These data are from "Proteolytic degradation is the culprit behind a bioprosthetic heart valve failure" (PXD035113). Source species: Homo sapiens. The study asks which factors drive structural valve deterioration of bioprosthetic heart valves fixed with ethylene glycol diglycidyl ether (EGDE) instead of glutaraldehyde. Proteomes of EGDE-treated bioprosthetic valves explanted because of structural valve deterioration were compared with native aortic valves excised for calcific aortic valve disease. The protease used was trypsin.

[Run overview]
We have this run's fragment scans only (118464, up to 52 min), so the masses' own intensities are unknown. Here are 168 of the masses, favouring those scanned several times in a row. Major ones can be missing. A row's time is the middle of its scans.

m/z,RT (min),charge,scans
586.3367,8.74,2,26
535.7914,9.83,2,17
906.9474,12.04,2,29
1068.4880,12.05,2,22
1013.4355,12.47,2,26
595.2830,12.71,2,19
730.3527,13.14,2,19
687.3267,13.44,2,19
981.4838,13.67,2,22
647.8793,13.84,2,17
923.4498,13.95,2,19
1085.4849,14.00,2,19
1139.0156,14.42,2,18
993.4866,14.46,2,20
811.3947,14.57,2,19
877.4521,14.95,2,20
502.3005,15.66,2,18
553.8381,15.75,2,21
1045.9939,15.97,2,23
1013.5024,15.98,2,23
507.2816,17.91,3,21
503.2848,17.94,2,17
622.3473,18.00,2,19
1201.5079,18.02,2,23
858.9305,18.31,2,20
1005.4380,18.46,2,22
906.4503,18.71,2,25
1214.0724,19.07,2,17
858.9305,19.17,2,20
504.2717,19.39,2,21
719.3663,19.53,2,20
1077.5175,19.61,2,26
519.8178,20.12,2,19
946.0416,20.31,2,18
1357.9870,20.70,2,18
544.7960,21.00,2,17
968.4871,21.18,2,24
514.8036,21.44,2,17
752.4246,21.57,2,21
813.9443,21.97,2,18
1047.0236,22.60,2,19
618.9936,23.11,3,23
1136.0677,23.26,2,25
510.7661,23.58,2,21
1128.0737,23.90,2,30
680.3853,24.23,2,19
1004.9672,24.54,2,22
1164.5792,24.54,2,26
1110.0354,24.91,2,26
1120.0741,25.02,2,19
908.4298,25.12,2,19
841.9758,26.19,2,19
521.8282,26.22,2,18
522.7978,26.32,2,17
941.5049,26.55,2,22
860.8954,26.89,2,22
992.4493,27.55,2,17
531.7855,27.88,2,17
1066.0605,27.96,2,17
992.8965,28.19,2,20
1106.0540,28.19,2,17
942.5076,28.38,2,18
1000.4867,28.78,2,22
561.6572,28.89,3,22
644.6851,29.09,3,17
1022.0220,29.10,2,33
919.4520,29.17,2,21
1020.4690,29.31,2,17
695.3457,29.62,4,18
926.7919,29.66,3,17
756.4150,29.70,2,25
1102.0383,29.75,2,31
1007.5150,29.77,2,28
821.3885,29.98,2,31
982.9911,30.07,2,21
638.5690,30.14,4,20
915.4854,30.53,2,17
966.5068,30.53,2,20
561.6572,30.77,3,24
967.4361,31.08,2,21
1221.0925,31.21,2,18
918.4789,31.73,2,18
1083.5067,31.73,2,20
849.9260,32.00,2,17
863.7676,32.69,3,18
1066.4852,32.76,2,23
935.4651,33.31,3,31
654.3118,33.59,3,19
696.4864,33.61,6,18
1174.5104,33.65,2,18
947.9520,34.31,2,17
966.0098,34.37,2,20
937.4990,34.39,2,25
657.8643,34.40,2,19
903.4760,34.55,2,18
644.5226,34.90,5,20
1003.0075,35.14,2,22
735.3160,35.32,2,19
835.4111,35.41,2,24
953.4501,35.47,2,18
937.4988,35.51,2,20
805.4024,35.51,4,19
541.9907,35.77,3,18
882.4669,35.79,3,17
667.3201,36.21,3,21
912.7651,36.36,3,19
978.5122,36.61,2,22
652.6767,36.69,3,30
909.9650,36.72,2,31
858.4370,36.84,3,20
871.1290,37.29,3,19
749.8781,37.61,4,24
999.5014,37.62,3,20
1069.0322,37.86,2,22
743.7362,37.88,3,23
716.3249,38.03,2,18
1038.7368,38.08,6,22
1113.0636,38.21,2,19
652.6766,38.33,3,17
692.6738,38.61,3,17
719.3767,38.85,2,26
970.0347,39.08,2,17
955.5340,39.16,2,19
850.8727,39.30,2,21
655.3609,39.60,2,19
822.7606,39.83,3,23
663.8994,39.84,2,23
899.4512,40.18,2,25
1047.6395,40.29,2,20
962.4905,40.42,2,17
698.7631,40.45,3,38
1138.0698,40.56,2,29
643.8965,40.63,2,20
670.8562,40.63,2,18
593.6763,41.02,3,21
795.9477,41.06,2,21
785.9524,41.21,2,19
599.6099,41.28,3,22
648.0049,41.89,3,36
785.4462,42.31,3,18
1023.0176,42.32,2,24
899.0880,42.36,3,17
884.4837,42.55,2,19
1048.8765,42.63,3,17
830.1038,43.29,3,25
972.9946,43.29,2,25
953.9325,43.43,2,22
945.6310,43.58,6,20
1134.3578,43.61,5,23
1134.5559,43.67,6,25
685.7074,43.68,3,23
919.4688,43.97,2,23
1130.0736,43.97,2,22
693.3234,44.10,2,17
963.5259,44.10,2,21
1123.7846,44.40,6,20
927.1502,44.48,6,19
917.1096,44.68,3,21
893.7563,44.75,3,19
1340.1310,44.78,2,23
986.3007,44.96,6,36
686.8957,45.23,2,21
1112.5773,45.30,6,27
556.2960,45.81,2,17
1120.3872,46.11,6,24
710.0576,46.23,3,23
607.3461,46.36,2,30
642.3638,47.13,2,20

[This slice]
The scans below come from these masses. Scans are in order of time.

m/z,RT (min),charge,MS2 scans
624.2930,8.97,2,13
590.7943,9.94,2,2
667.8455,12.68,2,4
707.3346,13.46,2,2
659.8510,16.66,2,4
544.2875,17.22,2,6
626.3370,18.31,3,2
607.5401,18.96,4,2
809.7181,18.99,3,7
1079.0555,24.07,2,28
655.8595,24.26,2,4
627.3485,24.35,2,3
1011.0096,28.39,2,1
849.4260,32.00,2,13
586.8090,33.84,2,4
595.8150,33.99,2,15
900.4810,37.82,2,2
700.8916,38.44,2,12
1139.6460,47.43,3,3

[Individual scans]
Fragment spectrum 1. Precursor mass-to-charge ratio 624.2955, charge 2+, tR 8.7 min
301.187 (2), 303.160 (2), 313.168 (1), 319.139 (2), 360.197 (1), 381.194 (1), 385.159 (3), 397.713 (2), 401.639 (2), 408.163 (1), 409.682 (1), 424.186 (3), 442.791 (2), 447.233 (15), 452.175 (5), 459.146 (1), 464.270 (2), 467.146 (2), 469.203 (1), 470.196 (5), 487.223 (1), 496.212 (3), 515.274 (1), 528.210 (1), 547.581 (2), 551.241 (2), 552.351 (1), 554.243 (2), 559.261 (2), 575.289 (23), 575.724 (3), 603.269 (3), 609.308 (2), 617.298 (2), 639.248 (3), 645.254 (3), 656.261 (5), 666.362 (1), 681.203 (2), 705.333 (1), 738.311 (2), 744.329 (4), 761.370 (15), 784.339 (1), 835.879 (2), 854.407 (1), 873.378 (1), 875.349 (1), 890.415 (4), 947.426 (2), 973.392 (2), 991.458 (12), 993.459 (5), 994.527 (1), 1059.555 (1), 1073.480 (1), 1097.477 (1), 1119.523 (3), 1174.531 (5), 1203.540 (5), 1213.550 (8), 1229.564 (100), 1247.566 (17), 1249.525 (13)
Annotation:
y3 +GQR 360.197
y4 +S 447.233
y5 +Q 575.289
y6 +W 761.370
y6 2+ 381.194
y7 +E 890.415
y8 +T 991.458
y9 +Q 1119.523
b4 487.223
b9 1073.480
y6-NH3 744.329
y7-NH3 873.378
b4-H2O 469.203
b4-NH3 470.196
b5-NH3 656.261
b6-NH3 784.339
Suggested sequence: QQTEWQSGQR
Confidence: strong
Could also be: none found

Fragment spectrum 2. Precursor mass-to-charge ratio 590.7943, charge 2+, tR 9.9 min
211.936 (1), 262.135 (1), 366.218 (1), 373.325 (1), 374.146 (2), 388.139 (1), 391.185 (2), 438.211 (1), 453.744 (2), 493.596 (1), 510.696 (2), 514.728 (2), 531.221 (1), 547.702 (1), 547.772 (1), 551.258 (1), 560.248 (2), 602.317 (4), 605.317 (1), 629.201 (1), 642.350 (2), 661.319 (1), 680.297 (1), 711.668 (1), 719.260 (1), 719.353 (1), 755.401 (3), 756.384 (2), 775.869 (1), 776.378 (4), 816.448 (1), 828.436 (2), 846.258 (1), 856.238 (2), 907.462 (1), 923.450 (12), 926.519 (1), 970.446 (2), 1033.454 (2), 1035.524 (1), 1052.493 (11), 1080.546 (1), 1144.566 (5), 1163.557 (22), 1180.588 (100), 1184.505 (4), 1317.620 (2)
Annotation:
y2 +DK 262.135
y3 +E 391.185
y5 +TL 605.317
y6 +N 719.353
y7 +G 776.378
y8 +F 923.450
y9 +E 1052.493
precursor 1180.588
Suggested sequence: KEFGNTLEDK
Confidence: strong
Could also be: none found

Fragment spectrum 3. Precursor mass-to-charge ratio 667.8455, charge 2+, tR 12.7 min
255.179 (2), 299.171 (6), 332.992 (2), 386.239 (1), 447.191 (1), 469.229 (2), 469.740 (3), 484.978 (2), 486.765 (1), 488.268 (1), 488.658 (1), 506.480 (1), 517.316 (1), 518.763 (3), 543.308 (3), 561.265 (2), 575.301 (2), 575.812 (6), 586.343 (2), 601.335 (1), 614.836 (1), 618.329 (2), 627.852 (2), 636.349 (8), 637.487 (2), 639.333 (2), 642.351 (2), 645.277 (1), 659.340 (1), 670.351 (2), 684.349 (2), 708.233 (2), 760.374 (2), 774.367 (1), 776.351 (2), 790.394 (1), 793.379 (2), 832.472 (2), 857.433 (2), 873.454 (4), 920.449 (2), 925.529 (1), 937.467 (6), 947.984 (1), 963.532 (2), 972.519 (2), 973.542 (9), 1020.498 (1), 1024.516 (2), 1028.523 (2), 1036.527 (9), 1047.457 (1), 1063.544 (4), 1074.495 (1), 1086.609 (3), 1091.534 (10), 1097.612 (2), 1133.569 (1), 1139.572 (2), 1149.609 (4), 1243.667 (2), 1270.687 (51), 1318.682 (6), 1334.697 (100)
Annotation:
y6 790.394
y7 +F 937.467
y7 2+ 469.229
y8 +V 1036.527
y8 2+ 518.763
y9 +I 1149.609
y9 2+ 575.301
y10 2+ +Q 639.333
b3 +GQI 299.171
b9 1091.534
y7-CH4SO 873.454
y8-CH4SO 972.519
y8-CH4SO 2+ 486.765
y9-CH4SO 2+ 543.308
b9-NH3 1074.495
precursor-NH3 2+ 659.340
Suggested sequence: GQIVFM[Oxidation]NREPK
Confidence: strong
Could also be: none found

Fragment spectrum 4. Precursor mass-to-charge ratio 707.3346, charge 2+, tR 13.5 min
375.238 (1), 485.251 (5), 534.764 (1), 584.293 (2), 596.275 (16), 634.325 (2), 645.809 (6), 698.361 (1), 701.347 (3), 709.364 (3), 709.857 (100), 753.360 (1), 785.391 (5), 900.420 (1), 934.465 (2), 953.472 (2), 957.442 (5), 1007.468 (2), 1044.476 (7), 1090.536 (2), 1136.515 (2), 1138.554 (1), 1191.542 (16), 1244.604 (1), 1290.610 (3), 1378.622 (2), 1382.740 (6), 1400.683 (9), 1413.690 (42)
Annotation:
y6 753.360
y8 +SI 953.472
y9 +H 1090.536
b9 1007.468
b10 +E 1136.515
Suggested sequence: GHEHSIQFAEMK
Confidence: strong
Could also be: none found

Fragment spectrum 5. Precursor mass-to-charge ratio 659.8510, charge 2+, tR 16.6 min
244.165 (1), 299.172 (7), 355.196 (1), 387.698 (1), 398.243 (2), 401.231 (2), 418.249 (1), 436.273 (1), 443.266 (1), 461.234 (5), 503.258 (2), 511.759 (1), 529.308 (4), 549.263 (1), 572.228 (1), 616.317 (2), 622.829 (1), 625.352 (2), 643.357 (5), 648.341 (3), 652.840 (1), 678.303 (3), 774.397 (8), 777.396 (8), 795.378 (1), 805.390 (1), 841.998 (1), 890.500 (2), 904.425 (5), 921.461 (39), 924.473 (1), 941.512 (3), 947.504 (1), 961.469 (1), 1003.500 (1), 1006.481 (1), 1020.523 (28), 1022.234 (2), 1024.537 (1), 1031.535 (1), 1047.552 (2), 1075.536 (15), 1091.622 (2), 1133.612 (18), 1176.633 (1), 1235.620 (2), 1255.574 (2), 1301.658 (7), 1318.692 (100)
Compared with scan 3, the neutral mass is about 15.99 Da lighter. Shared peaks include scan 3's b3. Shifted by that mass, divided by the ion's charge: scan 3's b9 to 1075.536, y6 to 774.397, y7 to 921.461, y7 2+ to 461.234, y8 to 1020.523.
Annotation:
y2 +PK 244.165
y4 +RE 529.308
y5 +N 643.357
y6 +M 774.397
y6 2+ 387.698
y7 +F 921.461
y7 2+ 461.234
y8 +V 1020.523
y9 +I 1133.612
b3 +GQI 299.172
b4 +V 398.243
b9 1075.536
y3-H2O 355.196
y7-NH3 904.425
y8-NH3 1003.500
y10-NH3 2+ 622.829
precursor 1318.692
internal FMNR 549.263
Suggested sequence: GQIVFMNREPK
Confidence: very strong
Could also be: none found

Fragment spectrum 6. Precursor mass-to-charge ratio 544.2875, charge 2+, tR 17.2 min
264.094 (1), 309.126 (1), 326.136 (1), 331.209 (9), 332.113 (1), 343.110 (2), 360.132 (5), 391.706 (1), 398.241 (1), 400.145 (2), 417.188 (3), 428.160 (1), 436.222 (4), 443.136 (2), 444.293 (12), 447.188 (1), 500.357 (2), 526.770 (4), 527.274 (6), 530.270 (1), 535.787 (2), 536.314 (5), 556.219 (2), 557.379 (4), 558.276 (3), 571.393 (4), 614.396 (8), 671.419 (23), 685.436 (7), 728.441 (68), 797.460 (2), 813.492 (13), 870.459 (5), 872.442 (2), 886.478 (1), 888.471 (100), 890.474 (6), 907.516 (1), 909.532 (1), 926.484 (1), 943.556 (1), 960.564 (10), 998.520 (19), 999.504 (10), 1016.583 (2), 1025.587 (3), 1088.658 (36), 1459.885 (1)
Annotation:
y3 +GVR 331.209
y4 +L 444.293
y5 +L 557.379
y6 +G 614.396
y7 +G 671.419
y8 +G 728.441
y9 +C[Carbamidomethyl] 888.471
b3 +AQC[Carbamidomethyl] 360.132
y9-NH3 2+ 436.222
y10-NH3 999.504
b3-NH3 343.110
Suggested sequence: AQC[Carbamidomethyl]GGGLLGVR
Confidence: very strong
Could also be: none found

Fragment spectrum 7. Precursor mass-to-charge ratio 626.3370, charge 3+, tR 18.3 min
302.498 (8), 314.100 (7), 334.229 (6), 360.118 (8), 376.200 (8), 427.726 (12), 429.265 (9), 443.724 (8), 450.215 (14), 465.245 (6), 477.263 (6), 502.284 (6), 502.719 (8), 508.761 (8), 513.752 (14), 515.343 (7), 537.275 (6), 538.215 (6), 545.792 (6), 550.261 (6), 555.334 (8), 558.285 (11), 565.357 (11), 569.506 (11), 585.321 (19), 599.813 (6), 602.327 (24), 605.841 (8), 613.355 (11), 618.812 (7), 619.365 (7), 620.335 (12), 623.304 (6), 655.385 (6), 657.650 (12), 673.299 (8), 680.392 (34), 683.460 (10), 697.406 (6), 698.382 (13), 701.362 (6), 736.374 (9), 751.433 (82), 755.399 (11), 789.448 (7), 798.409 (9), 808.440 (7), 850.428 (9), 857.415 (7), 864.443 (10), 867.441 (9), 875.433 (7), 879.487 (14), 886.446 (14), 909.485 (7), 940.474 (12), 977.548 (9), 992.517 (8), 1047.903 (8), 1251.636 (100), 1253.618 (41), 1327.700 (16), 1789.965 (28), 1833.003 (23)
Annotation:
y6 680.392
y7 +A 751.433
y8 +Q 879.487
b7 798.409
b8-H2O 867.441
precursor-H2O 3+ 620.335
Suggested sequence: VLRENADSLQASLRPHA
Confidence: moderate
Could also be: none found

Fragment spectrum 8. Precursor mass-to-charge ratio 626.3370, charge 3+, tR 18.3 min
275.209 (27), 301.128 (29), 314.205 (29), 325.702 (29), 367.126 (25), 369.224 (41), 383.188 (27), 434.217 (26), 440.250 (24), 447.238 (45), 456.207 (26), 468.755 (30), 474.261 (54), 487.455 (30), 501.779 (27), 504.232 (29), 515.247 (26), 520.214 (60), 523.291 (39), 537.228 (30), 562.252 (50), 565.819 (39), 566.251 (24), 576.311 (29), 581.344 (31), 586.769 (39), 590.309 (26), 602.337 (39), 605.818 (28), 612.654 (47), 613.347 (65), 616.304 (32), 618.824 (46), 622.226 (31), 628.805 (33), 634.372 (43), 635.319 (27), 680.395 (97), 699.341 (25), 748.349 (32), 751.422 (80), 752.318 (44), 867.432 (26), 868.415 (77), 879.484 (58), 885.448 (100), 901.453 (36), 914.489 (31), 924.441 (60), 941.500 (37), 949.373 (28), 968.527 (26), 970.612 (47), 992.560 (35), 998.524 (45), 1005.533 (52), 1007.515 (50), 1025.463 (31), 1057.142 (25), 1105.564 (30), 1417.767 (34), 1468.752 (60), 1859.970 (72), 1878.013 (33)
Annotation:
y6 680.395
y7 +A 751.422
y8 +Q 879.484
y8 2+ 440.250
y9 +L 992.560
b8 885.448
b9 +L 998.524
b8-H2O 867.432
b8-NH3 868.415
b8-H2O 2+ 434.217
b11-H2O 2+ 590.309
Suggested sequence: VLRENADSLQASLRPHA
Confidence: strong
Could also be: none found

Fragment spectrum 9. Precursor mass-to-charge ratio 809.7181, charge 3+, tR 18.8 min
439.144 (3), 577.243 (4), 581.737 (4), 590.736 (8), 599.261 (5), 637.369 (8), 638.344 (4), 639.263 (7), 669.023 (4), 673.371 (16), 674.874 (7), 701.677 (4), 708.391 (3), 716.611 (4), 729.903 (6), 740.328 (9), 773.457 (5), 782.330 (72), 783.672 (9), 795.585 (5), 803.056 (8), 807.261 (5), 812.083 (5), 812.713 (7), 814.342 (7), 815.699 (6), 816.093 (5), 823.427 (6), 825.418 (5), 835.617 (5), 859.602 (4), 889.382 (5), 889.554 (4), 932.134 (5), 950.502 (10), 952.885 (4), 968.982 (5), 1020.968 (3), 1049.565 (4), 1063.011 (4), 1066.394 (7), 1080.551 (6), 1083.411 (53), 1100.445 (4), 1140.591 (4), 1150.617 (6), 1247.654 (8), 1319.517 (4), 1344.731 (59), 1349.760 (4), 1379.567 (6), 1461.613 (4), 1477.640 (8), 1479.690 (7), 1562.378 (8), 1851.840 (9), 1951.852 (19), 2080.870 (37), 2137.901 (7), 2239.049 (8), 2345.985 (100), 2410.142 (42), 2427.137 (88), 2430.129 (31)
Annotation:
y11 1247.654
y12 +P 1344.731
b10 1083.411
b14 1477.640
precursor 2427.137
Suggested sequence: MEYASDASLDPEAPWPPAPRAR
Confidence: weak
Could also be: none found

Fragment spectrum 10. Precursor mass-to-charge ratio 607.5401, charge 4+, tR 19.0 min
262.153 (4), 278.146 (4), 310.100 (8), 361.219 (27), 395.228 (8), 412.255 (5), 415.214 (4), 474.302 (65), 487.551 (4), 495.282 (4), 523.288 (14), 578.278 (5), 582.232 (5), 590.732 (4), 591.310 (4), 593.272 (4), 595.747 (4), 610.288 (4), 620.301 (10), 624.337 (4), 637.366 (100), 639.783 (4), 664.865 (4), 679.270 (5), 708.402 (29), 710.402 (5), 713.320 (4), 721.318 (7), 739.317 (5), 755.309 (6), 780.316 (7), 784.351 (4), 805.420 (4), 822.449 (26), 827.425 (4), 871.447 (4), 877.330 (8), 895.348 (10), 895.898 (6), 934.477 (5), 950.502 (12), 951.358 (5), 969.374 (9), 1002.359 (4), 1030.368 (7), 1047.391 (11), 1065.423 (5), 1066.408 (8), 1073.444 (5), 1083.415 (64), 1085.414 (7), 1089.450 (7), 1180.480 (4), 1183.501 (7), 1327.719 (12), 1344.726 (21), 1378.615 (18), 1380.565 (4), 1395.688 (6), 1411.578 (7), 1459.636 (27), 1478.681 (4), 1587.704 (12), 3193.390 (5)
Annotation:
y11 2+ 624.337
y12 +P 1344.726
b5 582.232
b10 1083.415
b11 +P 1180.480
b13 +EA 1380.565
b10-H2O 1065.423
Suggested sequence: MEYASDASLDPEAPWPPAPRAR
Confidence: weak
Could also be: none found

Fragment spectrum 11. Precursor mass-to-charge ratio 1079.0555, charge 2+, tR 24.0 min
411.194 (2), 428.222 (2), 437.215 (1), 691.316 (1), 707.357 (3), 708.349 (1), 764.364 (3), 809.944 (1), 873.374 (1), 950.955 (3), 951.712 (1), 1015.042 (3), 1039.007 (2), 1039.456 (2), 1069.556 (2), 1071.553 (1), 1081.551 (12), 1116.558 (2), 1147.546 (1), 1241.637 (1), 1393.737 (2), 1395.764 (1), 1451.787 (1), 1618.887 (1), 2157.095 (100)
Annotation:
y14 1393.737
y17 +PAG 1618.887
y17 2+ 809.944
y22 2+ 1015.042
b5 411.194
b9 707.357
b10 +G 764.364
Suggested sequence: GAQGPAGPAGPP[Oxidation]GLIGEQGISGPR
Confidence: very weak
Could also be: none found

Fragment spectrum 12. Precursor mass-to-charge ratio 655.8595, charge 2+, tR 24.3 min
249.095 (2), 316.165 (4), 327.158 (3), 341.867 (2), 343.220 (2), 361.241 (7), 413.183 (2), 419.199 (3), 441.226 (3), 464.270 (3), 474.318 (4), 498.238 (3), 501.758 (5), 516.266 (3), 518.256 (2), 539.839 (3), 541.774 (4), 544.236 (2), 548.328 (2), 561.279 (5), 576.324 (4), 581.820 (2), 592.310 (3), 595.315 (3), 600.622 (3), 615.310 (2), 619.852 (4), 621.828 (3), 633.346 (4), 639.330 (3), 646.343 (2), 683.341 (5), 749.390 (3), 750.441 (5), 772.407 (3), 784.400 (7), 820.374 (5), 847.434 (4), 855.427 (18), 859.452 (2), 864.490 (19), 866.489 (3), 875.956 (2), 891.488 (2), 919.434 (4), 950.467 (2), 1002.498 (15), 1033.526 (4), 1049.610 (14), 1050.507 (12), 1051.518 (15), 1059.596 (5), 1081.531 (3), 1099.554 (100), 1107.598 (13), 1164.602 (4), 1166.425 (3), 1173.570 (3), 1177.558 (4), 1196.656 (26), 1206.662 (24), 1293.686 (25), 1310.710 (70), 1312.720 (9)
Annotation:
y3 +TIK 361.241
y6 +FEI 750.441
y7 +N 864.490
y8 +K[Carbamidomethyl] 1049.610
y9 +F 1196.656
b4 561.279
b6 2+ +FE 419.199
b7 +I 950.467
b8 +T 1051.518
b9 +I 1164.602
b6-NH3 820.374
b8-H2O 1033.526
precursor 1310.710
Suggested sequence: NFK[Carbamidomethyl]NFEITIK
Confidence: strong
Could also be: none found

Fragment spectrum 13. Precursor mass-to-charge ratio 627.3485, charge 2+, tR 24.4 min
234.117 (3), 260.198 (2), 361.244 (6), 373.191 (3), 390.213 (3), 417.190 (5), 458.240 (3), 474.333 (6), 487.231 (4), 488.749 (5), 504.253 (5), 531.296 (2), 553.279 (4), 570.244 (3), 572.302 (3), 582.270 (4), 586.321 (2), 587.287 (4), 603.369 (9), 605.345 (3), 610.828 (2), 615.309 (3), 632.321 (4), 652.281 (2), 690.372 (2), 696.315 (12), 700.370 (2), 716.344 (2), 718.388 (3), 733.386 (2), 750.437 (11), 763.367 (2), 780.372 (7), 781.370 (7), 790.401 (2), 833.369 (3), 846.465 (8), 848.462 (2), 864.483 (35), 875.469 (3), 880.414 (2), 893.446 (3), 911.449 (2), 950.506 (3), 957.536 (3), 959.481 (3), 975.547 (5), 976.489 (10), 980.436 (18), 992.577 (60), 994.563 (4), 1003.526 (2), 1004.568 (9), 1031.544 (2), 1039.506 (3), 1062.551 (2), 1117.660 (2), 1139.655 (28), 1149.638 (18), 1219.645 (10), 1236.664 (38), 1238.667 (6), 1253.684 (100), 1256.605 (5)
Relative to scan 12, this peptide measures about 57.02 Da lighter. Shared peaks include that scan's y3, y6 and y7. Moved by the same mass: scan 12's b4 to 504.253, b7 to 893.446, y8 to 992.577, y9 to 1139.655.
Annotation:
y2 +IK 260.198
y3 +T 361.244
y4 +I 474.333
y5 +E 603.369
y6 +F 750.437
y7 +N 864.483
y8 +K 992.577
y9 +F 1139.655
b3 +NFK 390.213
b4 +N 504.253
b6 +FE 780.372
b7 +I 893.446
y7-H2O 846.465
y8-NH3 975.547
b3-NH3 373.191
b4-NH3 487.231
b8-H2O 976.489
b8-H2O 2+ 488.749
precursor 1253.684
b6 isotope 781.370
Suggested sequence: NFKNFEITIK
Confidence: very strong
Could also be: none found

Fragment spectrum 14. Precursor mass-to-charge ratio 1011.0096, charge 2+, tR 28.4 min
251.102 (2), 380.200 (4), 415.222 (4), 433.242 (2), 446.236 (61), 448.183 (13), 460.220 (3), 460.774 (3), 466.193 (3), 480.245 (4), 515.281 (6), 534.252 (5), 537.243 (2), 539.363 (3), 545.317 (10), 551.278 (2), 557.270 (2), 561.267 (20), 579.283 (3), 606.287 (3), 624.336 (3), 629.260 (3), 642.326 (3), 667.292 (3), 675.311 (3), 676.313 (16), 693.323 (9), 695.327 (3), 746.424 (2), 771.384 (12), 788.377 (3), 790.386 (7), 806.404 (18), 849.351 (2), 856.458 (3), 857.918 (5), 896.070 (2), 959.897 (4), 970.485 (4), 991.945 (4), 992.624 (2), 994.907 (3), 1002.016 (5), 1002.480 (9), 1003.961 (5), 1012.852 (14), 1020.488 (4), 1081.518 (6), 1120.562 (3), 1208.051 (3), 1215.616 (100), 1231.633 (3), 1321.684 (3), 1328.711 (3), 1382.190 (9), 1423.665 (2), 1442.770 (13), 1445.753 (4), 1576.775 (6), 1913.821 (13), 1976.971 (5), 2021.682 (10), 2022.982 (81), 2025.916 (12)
Annotation:
y4 446.236
y7 +NMV 790.386
y11 1215.616
y12 +I 1328.711
b2 +SY 251.102
b4 +QS 466.193
b5 +I 579.283
b6 +N 693.323
b7 +I 806.404
b11 1231.633
y10-NH3 2+ 551.278
b4-H2O 448.183
b5-H2O 561.267
b6-H2O 675.311
precursor-H2O 2+ 1002.016
precursor-NH3 2+ 1002.480
Suggested sequence: SYQSINIPVTQNMVPSSR
Confidence: strong
Could also be: none found

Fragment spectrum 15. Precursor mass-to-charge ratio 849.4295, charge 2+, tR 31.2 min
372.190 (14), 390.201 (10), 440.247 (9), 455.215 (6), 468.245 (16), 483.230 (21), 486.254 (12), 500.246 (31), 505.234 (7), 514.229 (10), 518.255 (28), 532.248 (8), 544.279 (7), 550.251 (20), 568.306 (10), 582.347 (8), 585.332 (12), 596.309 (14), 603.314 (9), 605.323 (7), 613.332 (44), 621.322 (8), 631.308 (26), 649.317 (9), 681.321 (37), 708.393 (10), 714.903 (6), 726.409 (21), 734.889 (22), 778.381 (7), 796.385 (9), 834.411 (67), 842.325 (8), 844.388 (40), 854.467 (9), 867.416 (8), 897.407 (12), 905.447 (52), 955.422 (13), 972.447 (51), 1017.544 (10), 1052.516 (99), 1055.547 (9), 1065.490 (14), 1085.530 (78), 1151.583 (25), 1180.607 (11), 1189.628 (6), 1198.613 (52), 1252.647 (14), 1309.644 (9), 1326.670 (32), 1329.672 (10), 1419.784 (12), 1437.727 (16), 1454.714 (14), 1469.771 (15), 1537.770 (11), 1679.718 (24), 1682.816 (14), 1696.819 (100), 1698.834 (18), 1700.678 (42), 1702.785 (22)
Annotation:
y3 +DQK 390.201
y4 +Q 518.255
y5 +Y 681.321
y6 +Y 844.388
y7 +Q 972.447
y8 +I 1085.530
y9 +L 1198.613
y10 +Q 1326.670
y11 +Q 1454.714
b4 372.190
b5 +Q 500.246
b6 +L 613.332
b7 +I 726.409
b8 +Q 854.467
b9 +Y 1017.544
b10 +Y 1180.607
y7-NH3 955.422
y10-NH3 1309.644
y11-NH3 1437.727
b6-NH3 596.309
b7-H2O 708.393
Suggested sequence: SGVQQLIQYYQDQK
Confidence: very strong
Could also be: none found

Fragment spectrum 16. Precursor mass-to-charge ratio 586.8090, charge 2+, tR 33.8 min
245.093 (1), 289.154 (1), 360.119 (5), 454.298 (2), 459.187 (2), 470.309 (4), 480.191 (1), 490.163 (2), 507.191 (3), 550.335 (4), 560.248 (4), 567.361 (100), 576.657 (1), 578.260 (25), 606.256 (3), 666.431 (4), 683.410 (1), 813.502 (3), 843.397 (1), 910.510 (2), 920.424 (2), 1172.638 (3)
Annotation:
y4 470.309
y5 +P 567.361
y6 +V 666.431
y7 +F 813.502
b2 +D[Dehydrated]F 245.093
b3 +D 360.119
b4 +F 507.191
b5 +V 606.256
y5-NH3 550.335
y8-H2O 910.510
a5 578.260
Suggested sequence: D[Dehydrated]FDFVPPVVR
Confidence: weak
Could also be: DFD[Dehydrated]FVPPVVR, very weak

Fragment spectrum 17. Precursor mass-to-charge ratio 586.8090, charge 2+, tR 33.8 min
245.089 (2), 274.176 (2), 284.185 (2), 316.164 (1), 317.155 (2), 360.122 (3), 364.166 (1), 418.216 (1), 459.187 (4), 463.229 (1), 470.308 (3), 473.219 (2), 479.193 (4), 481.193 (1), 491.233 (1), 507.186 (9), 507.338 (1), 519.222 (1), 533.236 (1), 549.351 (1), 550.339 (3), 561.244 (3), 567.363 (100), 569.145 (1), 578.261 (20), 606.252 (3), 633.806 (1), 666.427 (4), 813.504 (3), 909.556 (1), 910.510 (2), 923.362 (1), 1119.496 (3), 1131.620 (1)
Annotation:
y4 470.308
y5 +P 567.363
y5 2+ 284.185
y6 +V 666.427
y7 +F 813.504
b2 +D[Dehydrated]F 245.089
b3 +D 360.122
b4 +F 507.186
b5 +V 606.252
y5-NH3 550.339
y8-H2O 910.510
a4 479.193
a5 578.261
Suggested sequence: D[Dehydrated]FDFVPPVVR
Confidence: weak
Could also be: DFD[Dehydrated]FVPPVVR, very weak

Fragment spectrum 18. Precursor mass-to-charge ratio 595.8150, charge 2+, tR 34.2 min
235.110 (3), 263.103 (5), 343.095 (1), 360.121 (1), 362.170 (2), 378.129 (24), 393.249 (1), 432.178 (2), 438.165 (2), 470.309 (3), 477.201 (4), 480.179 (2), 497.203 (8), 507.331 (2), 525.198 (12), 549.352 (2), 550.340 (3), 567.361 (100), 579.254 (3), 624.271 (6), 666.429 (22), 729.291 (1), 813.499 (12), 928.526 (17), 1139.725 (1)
Annotation:
y4 470.309
y5 +P 567.361
y6 +V 666.429
y7 +F 813.499
y8 +D 928.526
b2 +DF 263.103
b3 +D 378.129
b4 +F 525.198
b5 +V 624.271
y5-NH3 550.340
b3-H2O 360.121
a2 235.110
a4 497.203
internal DFV 362.170
internal VPPV 393.249
Suggested sequence: DFDFVPPVVR
Confidence: very strong
Could also be: none found

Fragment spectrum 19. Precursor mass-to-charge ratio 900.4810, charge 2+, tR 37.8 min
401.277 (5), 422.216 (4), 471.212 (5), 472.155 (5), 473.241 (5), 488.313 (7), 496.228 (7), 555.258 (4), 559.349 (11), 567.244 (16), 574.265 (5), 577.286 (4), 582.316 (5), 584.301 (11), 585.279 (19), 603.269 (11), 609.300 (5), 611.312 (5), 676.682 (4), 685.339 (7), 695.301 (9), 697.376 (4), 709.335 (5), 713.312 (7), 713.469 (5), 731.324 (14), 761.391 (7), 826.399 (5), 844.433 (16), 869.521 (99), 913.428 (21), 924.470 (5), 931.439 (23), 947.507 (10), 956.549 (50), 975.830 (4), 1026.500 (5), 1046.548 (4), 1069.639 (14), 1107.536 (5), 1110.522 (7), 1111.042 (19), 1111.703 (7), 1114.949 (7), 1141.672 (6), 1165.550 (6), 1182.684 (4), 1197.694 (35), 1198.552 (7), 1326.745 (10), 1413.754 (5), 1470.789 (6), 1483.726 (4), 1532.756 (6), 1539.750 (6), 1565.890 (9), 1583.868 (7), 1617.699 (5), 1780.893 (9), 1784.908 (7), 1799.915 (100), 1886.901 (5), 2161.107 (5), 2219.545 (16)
Annotation:
y4 488.313
y5 +A 559.349
y9 869.521
y10 +S 956.549
y11 +L 1069.639
y13 +GA 1197.694
y14 +E 1326.745
y15 +S 1413.754
y16 +G 1470.789
y17 +L 1583.868
b6 603.269
b8 +GA 731.324
b10 +LS 931.439
y17-H2O 1565.890
b8-H2O 713.312
b9-H2O 826.399
b10-H2O 913.428
Suggested sequence: DTLGSEGALSPGGVASLLR
Confidence: very strong
Could also be: none found

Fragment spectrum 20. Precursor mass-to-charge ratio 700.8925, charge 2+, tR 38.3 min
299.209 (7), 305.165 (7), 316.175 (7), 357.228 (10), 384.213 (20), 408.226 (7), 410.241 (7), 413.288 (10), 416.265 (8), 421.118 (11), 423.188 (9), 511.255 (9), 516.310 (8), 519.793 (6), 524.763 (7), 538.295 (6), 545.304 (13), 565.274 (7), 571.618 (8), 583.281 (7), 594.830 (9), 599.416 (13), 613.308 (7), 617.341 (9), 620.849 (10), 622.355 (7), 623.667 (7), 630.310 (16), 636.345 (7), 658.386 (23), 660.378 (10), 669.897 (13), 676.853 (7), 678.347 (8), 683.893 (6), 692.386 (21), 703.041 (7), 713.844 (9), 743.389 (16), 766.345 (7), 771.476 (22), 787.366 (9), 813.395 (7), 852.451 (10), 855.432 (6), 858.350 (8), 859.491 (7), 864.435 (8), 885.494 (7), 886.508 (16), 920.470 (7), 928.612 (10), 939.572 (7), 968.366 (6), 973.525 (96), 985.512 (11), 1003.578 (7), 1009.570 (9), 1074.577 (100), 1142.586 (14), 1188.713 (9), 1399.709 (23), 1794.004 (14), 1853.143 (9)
Annotation:
y4 416.265
y5 +E 545.304
y6 +L 658.386
y7 +I 771.476
y8 +D 886.508
y9 +S 973.525
y10 +T 1074.577
b7 630.310
b8 +I 743.389
b10 +LE 985.512
y12-H2O 2+ 620.849
b5-H2O 410.241
precursor-NH3 2+ 692.386
Suggested sequence: AAAITSDILEALGR
Confidence: very strong
Could also be: none found

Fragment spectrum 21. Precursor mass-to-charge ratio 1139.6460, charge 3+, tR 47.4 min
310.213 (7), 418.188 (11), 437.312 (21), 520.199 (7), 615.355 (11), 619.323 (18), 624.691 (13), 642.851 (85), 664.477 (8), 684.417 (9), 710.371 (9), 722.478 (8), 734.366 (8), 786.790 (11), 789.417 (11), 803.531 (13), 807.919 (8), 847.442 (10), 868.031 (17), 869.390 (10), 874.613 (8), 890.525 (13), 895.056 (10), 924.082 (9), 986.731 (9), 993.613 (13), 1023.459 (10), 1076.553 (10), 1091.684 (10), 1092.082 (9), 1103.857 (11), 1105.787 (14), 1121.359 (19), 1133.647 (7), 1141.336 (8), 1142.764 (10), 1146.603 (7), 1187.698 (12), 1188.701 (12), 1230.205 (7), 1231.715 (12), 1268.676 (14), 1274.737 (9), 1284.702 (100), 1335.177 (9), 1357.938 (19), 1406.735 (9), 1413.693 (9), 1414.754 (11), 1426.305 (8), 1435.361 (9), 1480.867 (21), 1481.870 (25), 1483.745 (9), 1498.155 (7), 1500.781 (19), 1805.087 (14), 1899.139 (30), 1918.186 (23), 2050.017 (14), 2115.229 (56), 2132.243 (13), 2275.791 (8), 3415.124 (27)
Annotation:
y5 619.323
y7 +ID 847.442
y11 1284.702
y11 2+ 642.851
y13 +SE 1500.781
y21 2+ 1187.698
b14 1480.867
y13-NH3 1483.745
b18-H2O 1899.139
b19-H2O 2+ 993.613
b20-H2O 2115.229
precursor-H2O 3+ 1133.647
internal VPL 310.213
internal PLLL 437.312
b14 isotope 1481.870
Suggested sequence: TLADLTLLDSPIKVPLLLSEPINIIDALEMR
Confidence: weak
Could also be: none found

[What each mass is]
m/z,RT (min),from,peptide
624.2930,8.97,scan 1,QQTEWQSGQR
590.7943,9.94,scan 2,KEFGNTLEDK
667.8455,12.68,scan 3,GQIVFM[Oxidation]NREPK
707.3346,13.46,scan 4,GHEHSIQFAEMK
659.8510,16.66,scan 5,GQIVFMNREPK
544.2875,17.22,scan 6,AQC[Carbamidomethyl]GGGLLGVR
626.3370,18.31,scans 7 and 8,VLRENADSLQASLRPHA
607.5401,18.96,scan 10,MEYASDASLDPEAPWPPAPRAR (uncertain)
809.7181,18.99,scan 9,MEYASDASLDPEAPWPPAPRAR (uncertain)
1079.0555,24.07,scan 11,GAQGPAGPAGPP[Oxidation]GLIGEQGISGPR (only a guess)
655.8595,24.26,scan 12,NFK[Carbamidomethyl]NFEITIK
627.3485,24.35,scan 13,NFKNFEITIK
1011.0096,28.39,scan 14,SYQSINIPVTQNMVPSSR
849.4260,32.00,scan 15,SGVQQLIQYYQDQK
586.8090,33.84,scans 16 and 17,D[Dehydrated]FDFVPPVVR (site uncertain)
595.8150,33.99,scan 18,DFDFVPPVVR
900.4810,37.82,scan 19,DTLGSEGALSPGGVASLLR
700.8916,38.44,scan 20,AAAITSDILEALGR
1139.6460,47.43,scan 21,TLADLTLLDSPIKVPLLLSEPINIIDALEMR (uncertain)